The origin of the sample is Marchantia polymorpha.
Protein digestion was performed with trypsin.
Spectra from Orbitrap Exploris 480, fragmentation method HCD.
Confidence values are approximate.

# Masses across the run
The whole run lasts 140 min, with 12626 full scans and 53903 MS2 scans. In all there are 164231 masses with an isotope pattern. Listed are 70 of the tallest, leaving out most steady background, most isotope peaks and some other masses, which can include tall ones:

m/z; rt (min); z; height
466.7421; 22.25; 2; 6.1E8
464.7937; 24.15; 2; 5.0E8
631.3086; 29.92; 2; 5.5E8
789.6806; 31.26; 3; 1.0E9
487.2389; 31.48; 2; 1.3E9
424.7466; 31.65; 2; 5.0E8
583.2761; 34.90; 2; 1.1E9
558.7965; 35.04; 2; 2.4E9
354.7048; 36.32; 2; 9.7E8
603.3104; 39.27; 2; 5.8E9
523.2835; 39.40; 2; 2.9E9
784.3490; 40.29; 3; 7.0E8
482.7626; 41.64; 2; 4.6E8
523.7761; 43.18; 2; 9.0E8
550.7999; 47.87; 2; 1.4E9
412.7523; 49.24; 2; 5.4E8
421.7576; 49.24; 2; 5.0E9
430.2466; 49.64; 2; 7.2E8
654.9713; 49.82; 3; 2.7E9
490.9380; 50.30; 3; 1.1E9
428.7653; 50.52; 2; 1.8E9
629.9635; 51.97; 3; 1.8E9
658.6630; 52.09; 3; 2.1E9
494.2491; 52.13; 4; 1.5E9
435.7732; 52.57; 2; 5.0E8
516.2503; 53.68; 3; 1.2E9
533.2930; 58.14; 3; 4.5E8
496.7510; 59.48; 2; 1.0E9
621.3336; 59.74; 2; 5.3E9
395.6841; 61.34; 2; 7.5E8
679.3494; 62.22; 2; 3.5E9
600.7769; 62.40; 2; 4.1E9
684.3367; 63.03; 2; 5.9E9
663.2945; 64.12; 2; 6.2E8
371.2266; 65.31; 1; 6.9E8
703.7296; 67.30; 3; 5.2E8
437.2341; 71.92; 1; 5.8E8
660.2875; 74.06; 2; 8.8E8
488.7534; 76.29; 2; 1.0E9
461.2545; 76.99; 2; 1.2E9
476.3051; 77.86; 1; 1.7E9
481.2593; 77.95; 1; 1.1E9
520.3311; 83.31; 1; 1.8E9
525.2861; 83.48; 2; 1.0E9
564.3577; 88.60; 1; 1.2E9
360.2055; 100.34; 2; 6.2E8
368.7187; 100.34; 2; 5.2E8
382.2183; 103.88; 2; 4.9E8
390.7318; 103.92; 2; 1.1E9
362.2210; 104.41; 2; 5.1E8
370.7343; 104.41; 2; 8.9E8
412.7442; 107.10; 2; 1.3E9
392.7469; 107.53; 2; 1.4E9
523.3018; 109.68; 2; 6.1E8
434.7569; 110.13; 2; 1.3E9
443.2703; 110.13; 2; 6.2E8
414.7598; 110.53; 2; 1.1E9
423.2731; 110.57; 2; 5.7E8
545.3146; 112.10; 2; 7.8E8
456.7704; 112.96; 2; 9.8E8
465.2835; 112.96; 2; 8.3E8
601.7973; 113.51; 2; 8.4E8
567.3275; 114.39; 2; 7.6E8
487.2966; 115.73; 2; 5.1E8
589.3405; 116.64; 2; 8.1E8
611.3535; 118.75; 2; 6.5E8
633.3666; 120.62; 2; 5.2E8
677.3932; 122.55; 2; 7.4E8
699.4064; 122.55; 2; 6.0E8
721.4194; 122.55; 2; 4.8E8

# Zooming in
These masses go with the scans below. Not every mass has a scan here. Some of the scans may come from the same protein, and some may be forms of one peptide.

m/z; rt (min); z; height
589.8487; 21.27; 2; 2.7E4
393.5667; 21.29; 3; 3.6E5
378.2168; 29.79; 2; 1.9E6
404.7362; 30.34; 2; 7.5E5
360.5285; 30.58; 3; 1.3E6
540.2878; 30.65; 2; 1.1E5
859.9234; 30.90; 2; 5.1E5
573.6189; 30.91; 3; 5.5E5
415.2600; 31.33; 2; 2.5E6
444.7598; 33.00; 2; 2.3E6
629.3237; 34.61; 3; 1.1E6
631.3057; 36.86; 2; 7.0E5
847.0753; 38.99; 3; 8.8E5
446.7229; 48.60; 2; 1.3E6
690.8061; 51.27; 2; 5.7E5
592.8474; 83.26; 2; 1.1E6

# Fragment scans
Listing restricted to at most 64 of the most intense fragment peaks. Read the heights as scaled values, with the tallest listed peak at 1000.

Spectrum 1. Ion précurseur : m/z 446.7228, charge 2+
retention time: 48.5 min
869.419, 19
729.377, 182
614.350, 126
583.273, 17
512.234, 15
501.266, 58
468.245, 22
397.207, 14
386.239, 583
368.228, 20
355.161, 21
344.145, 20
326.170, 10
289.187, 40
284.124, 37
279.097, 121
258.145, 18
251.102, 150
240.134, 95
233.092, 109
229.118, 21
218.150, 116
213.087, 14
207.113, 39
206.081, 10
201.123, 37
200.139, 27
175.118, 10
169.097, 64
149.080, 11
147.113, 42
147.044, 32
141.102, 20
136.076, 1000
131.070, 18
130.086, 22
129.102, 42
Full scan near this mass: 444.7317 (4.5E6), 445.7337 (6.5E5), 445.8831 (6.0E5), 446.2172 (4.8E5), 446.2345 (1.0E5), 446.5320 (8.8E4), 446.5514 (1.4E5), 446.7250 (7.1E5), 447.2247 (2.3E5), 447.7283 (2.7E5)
Peak assignments: imm. Y (136.08), y4 (386.24), y7 (729.38), a2 (251.10), y6 (614.35), b2 (279.10), y2 (218.15), internal PAA (240.13), internal PA (169.10), y5 (501.27), y1 (147.11), y1-H2O (129.10), y3 (289.19), internal DPA (284.12), y2-NH3 (201.12), y2-H2O (200.14), y1-NH3 (130.09), internal DPAA (355.16), internal DL (229.12), internal PA-CO (141.10), y4-H2O (368.23), internal DLD (344.15), internal DP (213.09), internal LDPA (397.21), internal LDP (326.17)
Peptide matches: {"YDLDPAAK": "very high"}
Source protein: Lunapark zinc ribbon domain-containing protein (AXG93_3217s1540, A0A176VWK3)

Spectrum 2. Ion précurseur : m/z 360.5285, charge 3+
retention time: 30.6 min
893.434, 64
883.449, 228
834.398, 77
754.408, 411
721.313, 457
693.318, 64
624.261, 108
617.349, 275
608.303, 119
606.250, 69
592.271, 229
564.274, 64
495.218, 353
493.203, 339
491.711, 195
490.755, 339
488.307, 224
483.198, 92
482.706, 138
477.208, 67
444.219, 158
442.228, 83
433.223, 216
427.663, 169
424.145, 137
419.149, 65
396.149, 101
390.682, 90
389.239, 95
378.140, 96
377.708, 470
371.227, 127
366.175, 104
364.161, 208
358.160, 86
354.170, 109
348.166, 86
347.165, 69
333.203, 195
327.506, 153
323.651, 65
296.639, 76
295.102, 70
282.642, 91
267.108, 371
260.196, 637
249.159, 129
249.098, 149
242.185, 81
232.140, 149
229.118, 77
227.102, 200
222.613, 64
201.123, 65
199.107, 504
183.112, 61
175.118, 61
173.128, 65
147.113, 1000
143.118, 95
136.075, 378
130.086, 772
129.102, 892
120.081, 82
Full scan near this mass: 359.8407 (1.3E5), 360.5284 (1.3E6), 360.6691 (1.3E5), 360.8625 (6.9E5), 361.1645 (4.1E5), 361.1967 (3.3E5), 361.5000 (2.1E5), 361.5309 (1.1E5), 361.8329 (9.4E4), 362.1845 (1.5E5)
Peak assignments: y1 (147.11), y1-H2O (129.10), y1-NH3 (130.09), y2 (260.20), internal PE-CO (199.11), y6²⁺ (377.71), internal PEHEVE (721.31), y6 (754.41), internal EH (267.11), internal EHEV (495.22), y8²⁺ (490.76), internal PEHE (493.20), y5 (617.35), b5 (592.27), y7 (883.45), y4 (488.31), y7-H2O²⁺ (433.22), internal PEH (364.16), internal PE (227.10), y8³⁺ (327.51), internal EH-H2O (249.10), y3-H2O (371.23), internal HEV (366.18), internal EHE (396.15), internal EHE-H2O (378.14), y3 (389.24), internal HEV-H2O (348.17), internal EVE (358.16), y7²⁺ (442.23), y2-H2O (242.19), internal EV (229.12), b5²⁺ (296.64), internal EV-CO (201.12), a5 (564.27)
Peptide matches: {"VPEHEVELK": "very high"}
Source protein: Ubiquinol oxidase (Mp_7g11430, A0AAF6BYE9)

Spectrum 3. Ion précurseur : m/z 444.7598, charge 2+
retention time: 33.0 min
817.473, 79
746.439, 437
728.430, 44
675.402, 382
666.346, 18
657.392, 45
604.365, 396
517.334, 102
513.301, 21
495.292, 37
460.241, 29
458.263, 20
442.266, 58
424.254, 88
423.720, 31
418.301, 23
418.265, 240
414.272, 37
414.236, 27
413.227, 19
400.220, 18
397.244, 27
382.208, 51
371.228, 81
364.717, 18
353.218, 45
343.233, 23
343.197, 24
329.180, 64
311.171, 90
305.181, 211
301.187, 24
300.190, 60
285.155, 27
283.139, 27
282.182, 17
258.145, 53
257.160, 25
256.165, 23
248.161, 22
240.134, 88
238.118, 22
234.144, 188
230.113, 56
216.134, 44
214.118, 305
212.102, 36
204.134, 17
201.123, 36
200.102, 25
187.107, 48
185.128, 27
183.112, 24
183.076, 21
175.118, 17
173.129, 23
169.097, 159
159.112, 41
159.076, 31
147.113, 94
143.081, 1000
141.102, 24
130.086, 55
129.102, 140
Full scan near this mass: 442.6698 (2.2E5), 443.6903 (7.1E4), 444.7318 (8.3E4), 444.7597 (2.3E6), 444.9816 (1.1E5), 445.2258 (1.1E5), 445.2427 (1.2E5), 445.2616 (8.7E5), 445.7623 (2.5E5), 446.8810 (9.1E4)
Peak assignments: b2 (143.08), y8 (746.44), y6 (604.37), y7 (675.40), b3 (214.12), y4 (418.27), y3 (305.18), y2 (234.14), internal SV-H2O (169.10), y1-H2O (129.10), y5 (517.33), y1 (147.11), internal ASV-H2O (240.13), internal ASVL (371.23), y9 (817.47), internal AASV (329.18), internal SVL (300.19), internal AAS (230.11), y1-NH3 (130.09), internal ASV (258.15), internal SV (187.11), y7-H2O (657.39), y2-H2O (216.13), y8-H2O (728.43), internal SV-CO (159.11), internal AAS-H2O (212.10), internal AS (159.08), b4 (285.16), internal LA (185.13), a4 (257.16), y8-H2O²⁺ (364.72), internal SVL-H2O (282.18)
Peptide matches: {"AAAASVLASK": "very high"}
Source protein: Lunapark zinc ribbon domain-containing protein (AXG93_3217s1540, A0A176VWK3)

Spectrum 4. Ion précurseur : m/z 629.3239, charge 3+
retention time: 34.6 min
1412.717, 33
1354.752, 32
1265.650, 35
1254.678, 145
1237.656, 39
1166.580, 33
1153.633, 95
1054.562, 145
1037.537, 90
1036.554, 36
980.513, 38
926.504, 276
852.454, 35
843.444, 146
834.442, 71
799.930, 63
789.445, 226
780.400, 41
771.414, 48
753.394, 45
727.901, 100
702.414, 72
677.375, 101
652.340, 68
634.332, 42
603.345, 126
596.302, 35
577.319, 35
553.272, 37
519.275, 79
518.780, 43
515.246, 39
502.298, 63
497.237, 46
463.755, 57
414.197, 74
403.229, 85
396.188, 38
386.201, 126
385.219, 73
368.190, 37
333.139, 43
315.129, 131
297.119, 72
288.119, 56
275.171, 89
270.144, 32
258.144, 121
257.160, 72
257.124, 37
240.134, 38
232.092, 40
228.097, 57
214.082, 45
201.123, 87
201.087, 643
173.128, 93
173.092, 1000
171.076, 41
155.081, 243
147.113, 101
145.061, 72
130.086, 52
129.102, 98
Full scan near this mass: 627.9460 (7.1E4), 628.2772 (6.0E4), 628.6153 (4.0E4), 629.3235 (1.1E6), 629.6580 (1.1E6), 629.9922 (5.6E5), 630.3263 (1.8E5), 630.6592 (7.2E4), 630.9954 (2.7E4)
Peak assignments: a2 (173.09), b2 (201.09), y8 (926.50), y7 (789.45), y16²⁺ (843.44), y9 (1054.56), y11 (1254.68), y3-NH3 (386.20), y5 (603.35), y2-NH3 (258.14), y12²⁺ (677.38), y1 (147.11), y13²⁺ (727.90), y1-H2O (129.10), y10 (1153.63), internal TV-CO (173.13), y9-NH3 (1037.54), y2 (275.17), internal TV (201.12), y3 (403.23), y9-NH3²⁺ (519.28), y3-H2O (385.22), y6 (702.41), internal SG (145.06), y2-H2O (257.16), y16-H2O²⁺ (834.44), y15²⁺ (799.93), y4 (502.30), y8²⁺ (463.76), b3 (288.12), y1-NH3 (130.09), y14²⁺ (771.41), internal SGS-H2O (214.08), internal SGST (333.14), y9-H2O²⁺ (518.78), internal SGS (232.09), y11-NH3 (1237.66), internal QQ (257.12), y9-H2O (1036.55), y10²⁺ (577.32)
Peptide matches: {"AESGSTVTVQHSVTVQQK": "very high"}
Source protein: Mechanosensitive ion channel protein (AXG93_4360s1230, A0A176W1G9)

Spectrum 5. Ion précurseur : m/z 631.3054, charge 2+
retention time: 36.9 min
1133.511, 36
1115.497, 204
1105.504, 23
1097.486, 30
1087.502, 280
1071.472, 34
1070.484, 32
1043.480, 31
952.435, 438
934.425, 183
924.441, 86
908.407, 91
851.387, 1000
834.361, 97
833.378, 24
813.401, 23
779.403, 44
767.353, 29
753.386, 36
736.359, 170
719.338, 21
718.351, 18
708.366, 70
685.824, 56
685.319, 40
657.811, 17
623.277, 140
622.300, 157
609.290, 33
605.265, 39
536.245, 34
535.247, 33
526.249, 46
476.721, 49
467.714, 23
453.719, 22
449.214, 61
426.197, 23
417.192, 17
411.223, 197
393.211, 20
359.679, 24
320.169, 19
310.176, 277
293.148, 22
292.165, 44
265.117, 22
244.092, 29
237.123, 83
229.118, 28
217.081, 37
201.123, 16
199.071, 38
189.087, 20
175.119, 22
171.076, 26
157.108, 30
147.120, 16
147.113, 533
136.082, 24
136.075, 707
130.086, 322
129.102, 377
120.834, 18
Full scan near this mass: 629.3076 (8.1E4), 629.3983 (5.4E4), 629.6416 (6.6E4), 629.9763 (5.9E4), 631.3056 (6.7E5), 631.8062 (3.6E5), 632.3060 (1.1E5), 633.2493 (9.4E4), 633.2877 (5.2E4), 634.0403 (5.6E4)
Peak assignments: b7 (851.39), imm. Y (136.08), y1 (147.11), b8 (952.44), y1-H2O (129.10), y1-NH3 (130.09), y9-H2O (1087.50), y2 (310.18), b9 (1115.50), y3 (411.22), b8-H2O (934.43), b6 (736.36), p-H2O²⁺ (622.30), b5 (623.28), b7-NH3 (834.36), a8 (924.44), internal TY-CO (237.12), a6 (708.37), b3 (449.21), b8²⁺ (476.72), y4 (526.25), y2-H2O (292.17), b5-H2O (605.27), internal ES-H2O (199.07), internal ES (217.08), b4 (536.25), b9-H2O (1097.49), internal LD (229.12), b6-H2O²⁺ (359.68), b7-H2O (833.38), b8-H2O²⁺ (467.71), b7²⁺ (426.20), y7 (813.40), y9 (1105.50), y2-NH3 (293.15), internal TY (265.12), b6-NH3 (719.34), internal ES-CO (189.09), y3-H2O (393.21), b2 (320.17), b6-H2O (718.35), b7-H2O²⁺ (417.19), internal SL (201.12)
Peptide matches: {"RYESSLDTYK": "very high"}
Source protein: GB1/RHD3-type G domain-containing protein (Mp_5g01230, A0AAF6BDQ5)

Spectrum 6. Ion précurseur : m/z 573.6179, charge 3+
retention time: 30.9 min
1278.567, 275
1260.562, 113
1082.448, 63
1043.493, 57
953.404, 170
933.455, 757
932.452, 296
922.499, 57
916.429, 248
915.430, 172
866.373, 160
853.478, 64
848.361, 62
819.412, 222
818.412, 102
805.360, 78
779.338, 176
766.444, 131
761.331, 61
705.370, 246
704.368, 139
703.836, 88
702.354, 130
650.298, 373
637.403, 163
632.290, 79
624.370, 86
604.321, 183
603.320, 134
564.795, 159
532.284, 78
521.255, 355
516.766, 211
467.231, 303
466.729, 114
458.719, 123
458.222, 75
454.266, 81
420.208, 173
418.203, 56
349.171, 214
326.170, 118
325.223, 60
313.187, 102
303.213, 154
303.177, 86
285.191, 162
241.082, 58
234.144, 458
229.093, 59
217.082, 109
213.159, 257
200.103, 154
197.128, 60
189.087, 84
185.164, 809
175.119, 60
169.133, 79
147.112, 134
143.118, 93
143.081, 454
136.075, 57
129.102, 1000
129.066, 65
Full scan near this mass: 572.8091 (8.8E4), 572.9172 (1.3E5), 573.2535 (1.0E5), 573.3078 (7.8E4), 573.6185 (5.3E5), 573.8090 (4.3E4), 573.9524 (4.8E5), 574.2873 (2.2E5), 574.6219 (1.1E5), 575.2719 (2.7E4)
Peak assignments: y1-H2O (129.10), y2 (234.14), b2 (143.08), y6 (650.30), y5 (521.26), y12 (1278.57), y3 (349.17), y7 (779.34), y4 (420.21), y9 (953.40), b7 (637.40), a4 (285.19), y8 (866.37), b3 (200.10), y1 (147.11), b8 (766.44), internal PVE (326.17), y12-H2O (1260.56), b4 (313.19), y13²⁺ (703.84), internal KPVE (454.27), y6-H2O (632.29), b9 (853.48), y10 (1082.45), y8-H2O (848.36), y7-H2O (761.33), internal KPV (325.22), b10-H2O (922.50)
Peptide matches: {"AAGIKPVESSEETADSK": "very high"}
Source protein: Mechanosensitive ion channel protein (AXG93_4360s1230, A0A176W1G9)

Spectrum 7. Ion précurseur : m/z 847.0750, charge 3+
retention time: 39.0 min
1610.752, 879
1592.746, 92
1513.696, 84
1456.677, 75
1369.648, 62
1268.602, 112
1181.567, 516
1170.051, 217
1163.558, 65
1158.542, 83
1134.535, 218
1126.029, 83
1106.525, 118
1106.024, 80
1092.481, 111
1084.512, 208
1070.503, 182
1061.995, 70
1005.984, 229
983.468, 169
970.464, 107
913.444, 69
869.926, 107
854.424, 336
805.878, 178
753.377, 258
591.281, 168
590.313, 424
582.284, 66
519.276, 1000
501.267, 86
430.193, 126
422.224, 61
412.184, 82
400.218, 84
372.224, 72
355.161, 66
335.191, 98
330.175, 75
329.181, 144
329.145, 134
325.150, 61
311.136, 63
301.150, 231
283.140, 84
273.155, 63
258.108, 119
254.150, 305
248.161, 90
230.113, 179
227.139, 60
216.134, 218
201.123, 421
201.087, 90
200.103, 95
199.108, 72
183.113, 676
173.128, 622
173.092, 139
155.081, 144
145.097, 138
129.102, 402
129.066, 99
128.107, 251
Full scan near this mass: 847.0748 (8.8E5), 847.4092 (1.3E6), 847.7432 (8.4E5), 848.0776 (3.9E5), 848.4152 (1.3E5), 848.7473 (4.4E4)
Peak assignments: y5 (519.28), y16 (1610.75), b2-H2O (183.11), a2 (173.13), y11 (1181.57), y6 (590.31), b2 (201.12), y1-H2O (129.10), y8 (854.42), b3-H2O (254.15), y7 (753.38), internal TAGA (301.15), y20²⁺ (1005.98), y23²⁺ (1134.54), internal SK (216.13), y24²⁺ (1170.05), y10 (1084.51), y21²⁺ (1070.50), internal TAG (230.11), y16²⁺ (805.88), y9 (983.47), y11²⁺ (591.28), b4 (329.18), internal PG (155.08), internal TA (173.09), internal TA-CO (145.10), internal AGAE (329.15), internal PGSTS (430.19), internal GAE (258.11), y22²⁺ 13C (1106.53), y12 (1268.60), y19²⁺ (970.46), y17²⁺ (869.93), internal AG (129.07), y3 (335.19), internal AGA (200.10), y16-H2O (1592.75), y2 (248.16), internal AE (201.09), y5-H2O (501.27), b5 (400.22), y15 (1513.70), y23-NH3²⁺ (1126.03), y22²⁺ (1106.02), y14 (1456.68), internal NSK (330.18), internal PT (199.11), a5 (372.22), y21-NH3²⁺ (1062.00), y18²⁺ (913.44), b7-H2O (582.28), y11-H2O (1163.56), y13 (1369.65), y4 (422.22)
Peptide matches: {"VTAGAEANSKPGSTSPTETYAPSSTK": "very high"}
Source protein: Mechanosensitive ion channel protein (AXG93_4360s1230, A0A176W1G9)

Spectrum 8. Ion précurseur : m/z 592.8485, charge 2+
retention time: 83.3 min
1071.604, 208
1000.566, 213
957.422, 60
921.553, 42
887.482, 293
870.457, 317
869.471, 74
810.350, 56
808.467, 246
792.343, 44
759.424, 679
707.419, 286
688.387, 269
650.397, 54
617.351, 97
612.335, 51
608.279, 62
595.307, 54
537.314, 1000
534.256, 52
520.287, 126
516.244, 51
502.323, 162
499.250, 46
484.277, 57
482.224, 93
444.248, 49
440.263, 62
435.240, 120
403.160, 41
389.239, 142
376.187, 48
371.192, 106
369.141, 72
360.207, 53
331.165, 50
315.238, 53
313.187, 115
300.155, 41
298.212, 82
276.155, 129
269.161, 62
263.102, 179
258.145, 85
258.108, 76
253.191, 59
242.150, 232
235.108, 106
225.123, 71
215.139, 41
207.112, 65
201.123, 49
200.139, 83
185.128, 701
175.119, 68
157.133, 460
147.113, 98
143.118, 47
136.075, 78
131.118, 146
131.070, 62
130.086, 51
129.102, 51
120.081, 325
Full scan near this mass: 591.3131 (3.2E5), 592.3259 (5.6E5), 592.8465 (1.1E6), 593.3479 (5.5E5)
Peak assignments: b2 (185.13), y7 (759.42), a2 (157.13), y8-NH3 (870.46), y8 (887.48), y6 (688.39), internal LQ (242.15), y9 (1000.57), y10 (1071.60), y4 (502.32), y3 (389.24), y2 (276.16), y8-H2O²⁺ (435.24), internal ALQ (313.19), internal AADL (371.19), y1 (147.11), y5 (617.35), y2-H2O (258.15), b3 (298.21), internal AAD (258.11), y8-H2O (869.47), y1-H2O (129.10), y1-NH3 (130.09), y8²⁺ (444.25), internal ADL (300.16)
Peptide matches: {"IALQAADLLEK": "very high"}
Source protein: Lunapark zinc ribbon domain-containing protein (AXG93_3217s1540, A0A176VWK3)
Likely co-fragmented peptide: FDLTGIPPAPR, 2+, precursor 592.33. Ions: y1 (175.12), b2 (263.10), b3 (376.19), y4 (440.26), b5 (534.26), y5 (537.31), y6 (650.40), y7 (707.42), y8 (808.47), y9 (921.55)

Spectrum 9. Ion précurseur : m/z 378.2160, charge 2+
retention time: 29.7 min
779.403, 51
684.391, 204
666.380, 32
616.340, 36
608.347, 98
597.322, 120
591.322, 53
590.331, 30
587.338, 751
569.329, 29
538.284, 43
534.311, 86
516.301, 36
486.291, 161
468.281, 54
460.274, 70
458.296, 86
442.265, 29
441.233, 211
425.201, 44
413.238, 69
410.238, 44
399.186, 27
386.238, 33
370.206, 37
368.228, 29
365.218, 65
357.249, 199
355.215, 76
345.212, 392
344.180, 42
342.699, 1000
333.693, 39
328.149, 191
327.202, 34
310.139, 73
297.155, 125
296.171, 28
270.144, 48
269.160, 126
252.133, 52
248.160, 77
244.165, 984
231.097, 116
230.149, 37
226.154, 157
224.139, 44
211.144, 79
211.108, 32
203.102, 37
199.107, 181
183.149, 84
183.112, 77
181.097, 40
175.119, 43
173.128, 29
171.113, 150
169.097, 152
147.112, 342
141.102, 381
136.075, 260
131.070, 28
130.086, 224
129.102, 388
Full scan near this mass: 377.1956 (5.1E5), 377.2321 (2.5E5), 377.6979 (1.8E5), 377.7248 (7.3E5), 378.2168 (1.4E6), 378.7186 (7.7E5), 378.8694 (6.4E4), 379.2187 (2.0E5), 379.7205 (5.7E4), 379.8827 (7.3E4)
Peak assignments: y6²⁺ (342.70), y2 (244.17), y5 (587.34), y1-H2O (129.10), a2 (141.10), y1 (147.11), y1-NH3 (130.09), internal PTEL (441.23), y6 (684.39), y3 (357.25), internal PTE (328.15), internal PT (199.11), y4 (486.29), y2-H2O (226.15), b2 (169.10), internal PT-CO (171.11), internal TE (231.10), internal LP-CO (183.15), internal LP (211.14), internal PTE-H2O (310.14), y4-H2O (468.28), b3-H2O (252.13), b3 (270.14), internal PTELP (538.28), internal TEL (344.18), internal PT-H2O (181.10), y6-H2O²⁺ (333.69), internal TE-CO (203.10), y6-H2O (666.38), y5-H2O (569.33), b4 (399.19)
Peptide matches: {"APTELPK": "very high"}
Source protein: Mechanosensitive ion channel protein (AXG93_4360s1230, A0A176W1G9)

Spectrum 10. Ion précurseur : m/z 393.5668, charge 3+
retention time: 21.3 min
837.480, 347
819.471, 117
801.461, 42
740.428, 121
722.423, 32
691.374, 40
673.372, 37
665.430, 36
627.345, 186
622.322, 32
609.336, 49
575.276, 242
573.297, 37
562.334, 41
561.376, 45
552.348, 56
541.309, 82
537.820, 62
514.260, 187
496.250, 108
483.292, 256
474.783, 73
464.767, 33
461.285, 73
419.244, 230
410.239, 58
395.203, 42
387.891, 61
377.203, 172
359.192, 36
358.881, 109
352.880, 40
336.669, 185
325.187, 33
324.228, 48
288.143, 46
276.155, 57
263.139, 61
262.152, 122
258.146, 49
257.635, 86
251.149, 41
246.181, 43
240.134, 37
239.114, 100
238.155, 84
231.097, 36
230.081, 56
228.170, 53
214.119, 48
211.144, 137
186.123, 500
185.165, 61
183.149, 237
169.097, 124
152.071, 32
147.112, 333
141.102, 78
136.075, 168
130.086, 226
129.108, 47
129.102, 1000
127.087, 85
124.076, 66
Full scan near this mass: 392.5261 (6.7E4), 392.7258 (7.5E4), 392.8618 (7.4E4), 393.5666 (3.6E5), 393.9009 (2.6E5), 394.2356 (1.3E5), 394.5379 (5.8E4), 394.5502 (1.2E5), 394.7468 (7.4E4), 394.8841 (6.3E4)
Peak assignments: y1-H2O (129.10), a2 (186.12), y7 (837.48), y1 (147.11), y8²⁺ (483.29), internal PL-CO (183.15), y7²⁺ (419.24), y1-NH3 (130.09), y4 (514.26), y5 (627.35), y3 (377.20), internal PL (211.14), y6 (740.43), y7-H2O (819.47), y4-H2O (496.25), internal HT (239.11), y4²⁺ (257.64), y8-NH3²⁺ (474.78), internal PLLH (461.29), p-NH3³⁺ (387.89), y7-H2O²⁺ (410.24), y2 (276.16), b5 (552.35), internal VK (228.17), y2-H2O (258.15), y5-H2O (609.34), internal PLL (324.23), b2 (214.12), internal PLLHT (562.33), internal LH (251.15), internal PLLHTE (691.37), internal TE (231.10), b6 (665.43), y3-H2O (359.19), b3-NH3 (325.19), y6-H2O (722.42)
Peptide matches: {"NVKPLLHTEK": "very high"}
Source protein: C2 domain-containing protein (Mp_1g00850, A0AAF6AK36)

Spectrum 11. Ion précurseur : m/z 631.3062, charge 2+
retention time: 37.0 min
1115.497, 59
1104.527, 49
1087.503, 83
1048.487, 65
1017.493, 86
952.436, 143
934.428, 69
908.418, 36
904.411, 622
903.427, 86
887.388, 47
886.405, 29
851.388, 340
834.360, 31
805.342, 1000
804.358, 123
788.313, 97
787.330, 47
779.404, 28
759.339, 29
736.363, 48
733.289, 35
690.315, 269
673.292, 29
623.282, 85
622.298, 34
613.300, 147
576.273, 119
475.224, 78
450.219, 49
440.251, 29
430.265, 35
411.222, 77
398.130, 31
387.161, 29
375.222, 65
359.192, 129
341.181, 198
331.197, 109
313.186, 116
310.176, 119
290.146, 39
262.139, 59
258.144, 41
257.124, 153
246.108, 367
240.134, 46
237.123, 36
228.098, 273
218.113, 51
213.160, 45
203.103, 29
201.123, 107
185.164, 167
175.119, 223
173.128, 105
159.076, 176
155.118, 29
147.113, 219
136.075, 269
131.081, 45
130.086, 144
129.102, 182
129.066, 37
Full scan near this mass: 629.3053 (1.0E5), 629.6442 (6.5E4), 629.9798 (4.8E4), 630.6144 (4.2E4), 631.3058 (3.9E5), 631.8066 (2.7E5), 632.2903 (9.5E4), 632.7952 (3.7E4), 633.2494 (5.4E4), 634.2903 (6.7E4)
The same precursor as scan 5 and at about the same time. Recurring here: scan 5's b5, b6, b7, b8, b9, y1, y2 and y3.
Peak assignments: b7 (851.39), imm. Y (136.08), y1 (147.11), y1-H2O (129.10), y1-NH3 (130.09), b8 (952.44), y2 (310.18), b5 (623.28), a9 (1087.50), y3 (411.22), b8-H2O (934.43), b9 (1115.50), b6 (736.36), p-H2O²⁺ (622.30), b7-NH3 (834.36)
Peptide matches: {"RYESSLDTYK": "very high"}
Source protein: GB1/RHD3-type G domain-containing protein (Mp_5g01230, A0AAF6BDQ5)

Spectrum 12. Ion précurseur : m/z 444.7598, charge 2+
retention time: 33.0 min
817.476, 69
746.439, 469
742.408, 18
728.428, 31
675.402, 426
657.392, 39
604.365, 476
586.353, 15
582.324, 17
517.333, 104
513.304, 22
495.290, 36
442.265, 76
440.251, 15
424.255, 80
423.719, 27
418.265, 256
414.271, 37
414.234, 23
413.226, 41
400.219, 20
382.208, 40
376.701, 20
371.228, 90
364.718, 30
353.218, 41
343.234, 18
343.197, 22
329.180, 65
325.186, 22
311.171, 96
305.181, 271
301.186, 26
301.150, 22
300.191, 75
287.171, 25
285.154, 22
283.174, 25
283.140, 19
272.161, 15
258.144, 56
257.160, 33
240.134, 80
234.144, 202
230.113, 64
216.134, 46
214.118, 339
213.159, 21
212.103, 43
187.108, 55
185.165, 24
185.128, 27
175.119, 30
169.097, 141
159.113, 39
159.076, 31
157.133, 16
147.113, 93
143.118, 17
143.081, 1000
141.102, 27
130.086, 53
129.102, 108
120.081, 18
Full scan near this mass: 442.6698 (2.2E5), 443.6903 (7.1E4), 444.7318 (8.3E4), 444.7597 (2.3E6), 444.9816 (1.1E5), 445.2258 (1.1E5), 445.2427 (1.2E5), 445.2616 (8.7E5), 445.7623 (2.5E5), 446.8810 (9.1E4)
The same precursor as scan 3 and at about the same time. Recurring here: that scan's y2, y3, y4, y5, y6, y7, y8 and y9.
Peak assignments: b2 (143.08), y6 (604.37), y8 (746.44), y7 (675.40), b3 (214.12), y3 (305.18), y4 (418.27), y2 (234.14), internal SV-H2O (169.10), y1-H2O (129.10), y5 (517.33), y1 (147.11), internal ASVL (371.23), internal ASV-H2O (240.13), internal SVL (300.19), y9 (817.48), internal AASV (329.18), internal AAS (230.11), internal ASV (258.14), internal SV (187.11), y1-NH3 (130.09), y2-H2O (216.13), internal AAS-H2O (212.10), y7-H2O (657.39), internal SV-CO (159.11), a4 (257.16), internal AS (159.08), y8-H2O (728.43), y8-H2O²⁺ (364.72), internal LA (185.13), y3-H2O (287.17), internal VL-CO (185.17), internal AAAS (301.15), b4 (285.15), internal VL (213.16), b9 (742.41), internal LA-CO (157.13), internal LAS (272.16), y6-H2O (586.35)
Peptide matches: {"AAAASVLASK": "very high"}
Source protein: Lunapark zinc ribbon domain-containing protein (AXG93_3217s1540, A0A176VWK3)

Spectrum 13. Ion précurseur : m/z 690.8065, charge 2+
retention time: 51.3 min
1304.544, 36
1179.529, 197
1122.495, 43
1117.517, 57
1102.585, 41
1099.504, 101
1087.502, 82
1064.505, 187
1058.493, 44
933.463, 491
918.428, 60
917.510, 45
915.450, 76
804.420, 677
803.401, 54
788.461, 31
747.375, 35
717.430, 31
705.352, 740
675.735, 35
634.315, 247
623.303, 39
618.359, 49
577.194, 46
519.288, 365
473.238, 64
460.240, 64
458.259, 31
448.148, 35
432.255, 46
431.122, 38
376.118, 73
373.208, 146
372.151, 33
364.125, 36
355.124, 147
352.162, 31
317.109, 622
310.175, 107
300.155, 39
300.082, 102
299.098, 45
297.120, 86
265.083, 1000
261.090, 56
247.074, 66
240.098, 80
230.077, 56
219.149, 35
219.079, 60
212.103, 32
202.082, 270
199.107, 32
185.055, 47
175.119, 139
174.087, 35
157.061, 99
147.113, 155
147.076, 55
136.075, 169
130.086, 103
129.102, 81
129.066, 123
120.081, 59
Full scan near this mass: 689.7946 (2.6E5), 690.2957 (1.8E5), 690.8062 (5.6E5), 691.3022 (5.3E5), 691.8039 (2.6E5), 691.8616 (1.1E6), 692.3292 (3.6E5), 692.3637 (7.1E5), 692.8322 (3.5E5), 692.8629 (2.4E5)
Peak assignments: y7 (705.35), y8 (804.42), b3 (317.11), y9 (933.46), y5 (519.29), b2 (202.08), y6 (634.32), y11 (1179.53), y10 (1064.51), y1 (175.12), b3-NH3 (300.08), y9-H2O (915.45), internal DME (376.12), internal DM (247.07), internal DM-CO (219.08), internal ND (230.08), internal ME (261.09), b2-NH3 (185.06), b5 (577.19), y4 (432.26), b3-H2O (299.10), internal EVA (300.16), b4-NH3 (431.12), b4 (448.15), a2 (174.09)
Peptide matches: {"SNDMEVADSSGIR": "very high"}
Source protein: Lunapark zinc ribbon domain-containing protein (AXG93_3217s1540, A0A176VWK3)

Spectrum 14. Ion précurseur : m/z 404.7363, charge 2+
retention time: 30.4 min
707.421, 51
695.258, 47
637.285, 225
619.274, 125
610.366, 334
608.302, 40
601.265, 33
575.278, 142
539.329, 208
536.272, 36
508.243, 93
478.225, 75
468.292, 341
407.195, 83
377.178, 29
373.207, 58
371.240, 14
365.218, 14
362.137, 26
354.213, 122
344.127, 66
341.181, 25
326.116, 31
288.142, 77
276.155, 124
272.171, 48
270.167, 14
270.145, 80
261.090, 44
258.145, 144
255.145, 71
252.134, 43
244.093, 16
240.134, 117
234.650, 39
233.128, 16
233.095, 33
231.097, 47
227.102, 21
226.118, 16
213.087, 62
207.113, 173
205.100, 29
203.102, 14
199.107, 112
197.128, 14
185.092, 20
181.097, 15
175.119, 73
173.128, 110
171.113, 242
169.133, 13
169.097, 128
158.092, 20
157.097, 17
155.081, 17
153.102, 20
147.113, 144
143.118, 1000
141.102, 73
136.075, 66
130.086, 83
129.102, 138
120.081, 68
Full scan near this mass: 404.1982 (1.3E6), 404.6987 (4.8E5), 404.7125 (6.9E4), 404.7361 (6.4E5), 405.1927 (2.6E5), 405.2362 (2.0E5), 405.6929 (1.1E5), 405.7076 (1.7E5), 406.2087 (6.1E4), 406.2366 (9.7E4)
Peak assignments: y4 (468.29), y6 (610.37), a2 (171.11), y5 (539.33), y7²⁺ (354.21), internal PAA (240.13), b2 (199.11), b3 (270.15), y1 (175.12), y2-NH3 (255.15), y7 (707.42), y2 (272.17), b3-H2O (252.13), y4²⁺ (234.65), b4 (341.18), y1-NH3 (158.09), b2-H2O (181.10), y3 (371.24), internal APVP (365.22), y5²⁺ (270.17)
Peptide matches: {"TPAAPVPR": "very high"}
Source protein: Mechanosensitive ion channel protein (AXG93_4360s1230, A0A176W1G9)

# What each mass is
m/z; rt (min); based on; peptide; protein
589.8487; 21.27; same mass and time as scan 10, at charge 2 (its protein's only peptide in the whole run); NVKPLLHTEK; C2 domain-containing protein (A0AAF6AK36) (rests on one peptide)
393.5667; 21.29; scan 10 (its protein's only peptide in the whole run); NVKPLLHTEK; C2 domain-containing protein (A0AAF6AK36) (rests on one peptide)
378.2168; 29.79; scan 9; APTELPK; Mechanosensitive ion channel protein (A0A176W1G9)
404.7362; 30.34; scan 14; TPAAPVPR; Mechanosensitive ion channel protein (A0A176W1G9)
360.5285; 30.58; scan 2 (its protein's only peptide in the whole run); VPEHEVELK; Ubiquinol oxidase (A0AAF6BYE9) (rests on one peptide)
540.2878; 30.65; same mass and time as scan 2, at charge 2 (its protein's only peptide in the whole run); VPEHEVELK; Ubiquinol oxidase (A0AAF6BYE9) (rests on one peptide)
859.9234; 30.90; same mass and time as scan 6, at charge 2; AAGIKPVESSEETADSK; Mechanosensitive ion channel protein (A0A176W1G9)
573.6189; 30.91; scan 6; AAGIKPVESSEETADSK; Mechanosensitive ion channel protein (A0A176W1G9)
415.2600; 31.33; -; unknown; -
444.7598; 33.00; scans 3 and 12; AAAASVLASK; Lunapark zinc ribbon domain-containing protein (A0A176VWK3)
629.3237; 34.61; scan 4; AESGSTVTVQHSVTVQQK; Mechanosensitive ion channel protein (A0A176W1G9)
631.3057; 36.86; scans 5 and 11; RYESSLDTYK; GB1/RHD3-type G domain-containing protein (A0AAF6BDQ5)
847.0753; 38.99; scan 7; VTAGAEANSKPGSTSPTETYAPSSTK; Mechanosensitive ion channel protein (A0A176W1G9)
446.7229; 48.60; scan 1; YDLDPAAK; Lunapark zinc ribbon domain-containing protein (A0A176VWK3)
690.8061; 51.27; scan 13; SNDMEVADSSGIR; Lunapark zinc ribbon domain-containing protein (A0A176VWK3)
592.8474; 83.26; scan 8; IALQAADLLEK; Lunapark zinc ribbon domain-containing protein (A0A176VWK3)

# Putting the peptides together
- Scans 1, 3, 8, 12 and 13: 4 peptides of Lunapark zinc ribbon domain-containing protein (AXG93_3217s1540, A0A176VWK3). These scans cover residues 181-198, 207-217 and 229-241 of its 425 residues.
- Scans 4, 6, 7, 9 and 14: 5 peptides of Mechanosensitive ion channel protein (AXG93_4360s1230, A0A176W1G9). These scans cover residues 655-671, 681-706, 759-765, 821-838 and 853-860 of its 936 residues.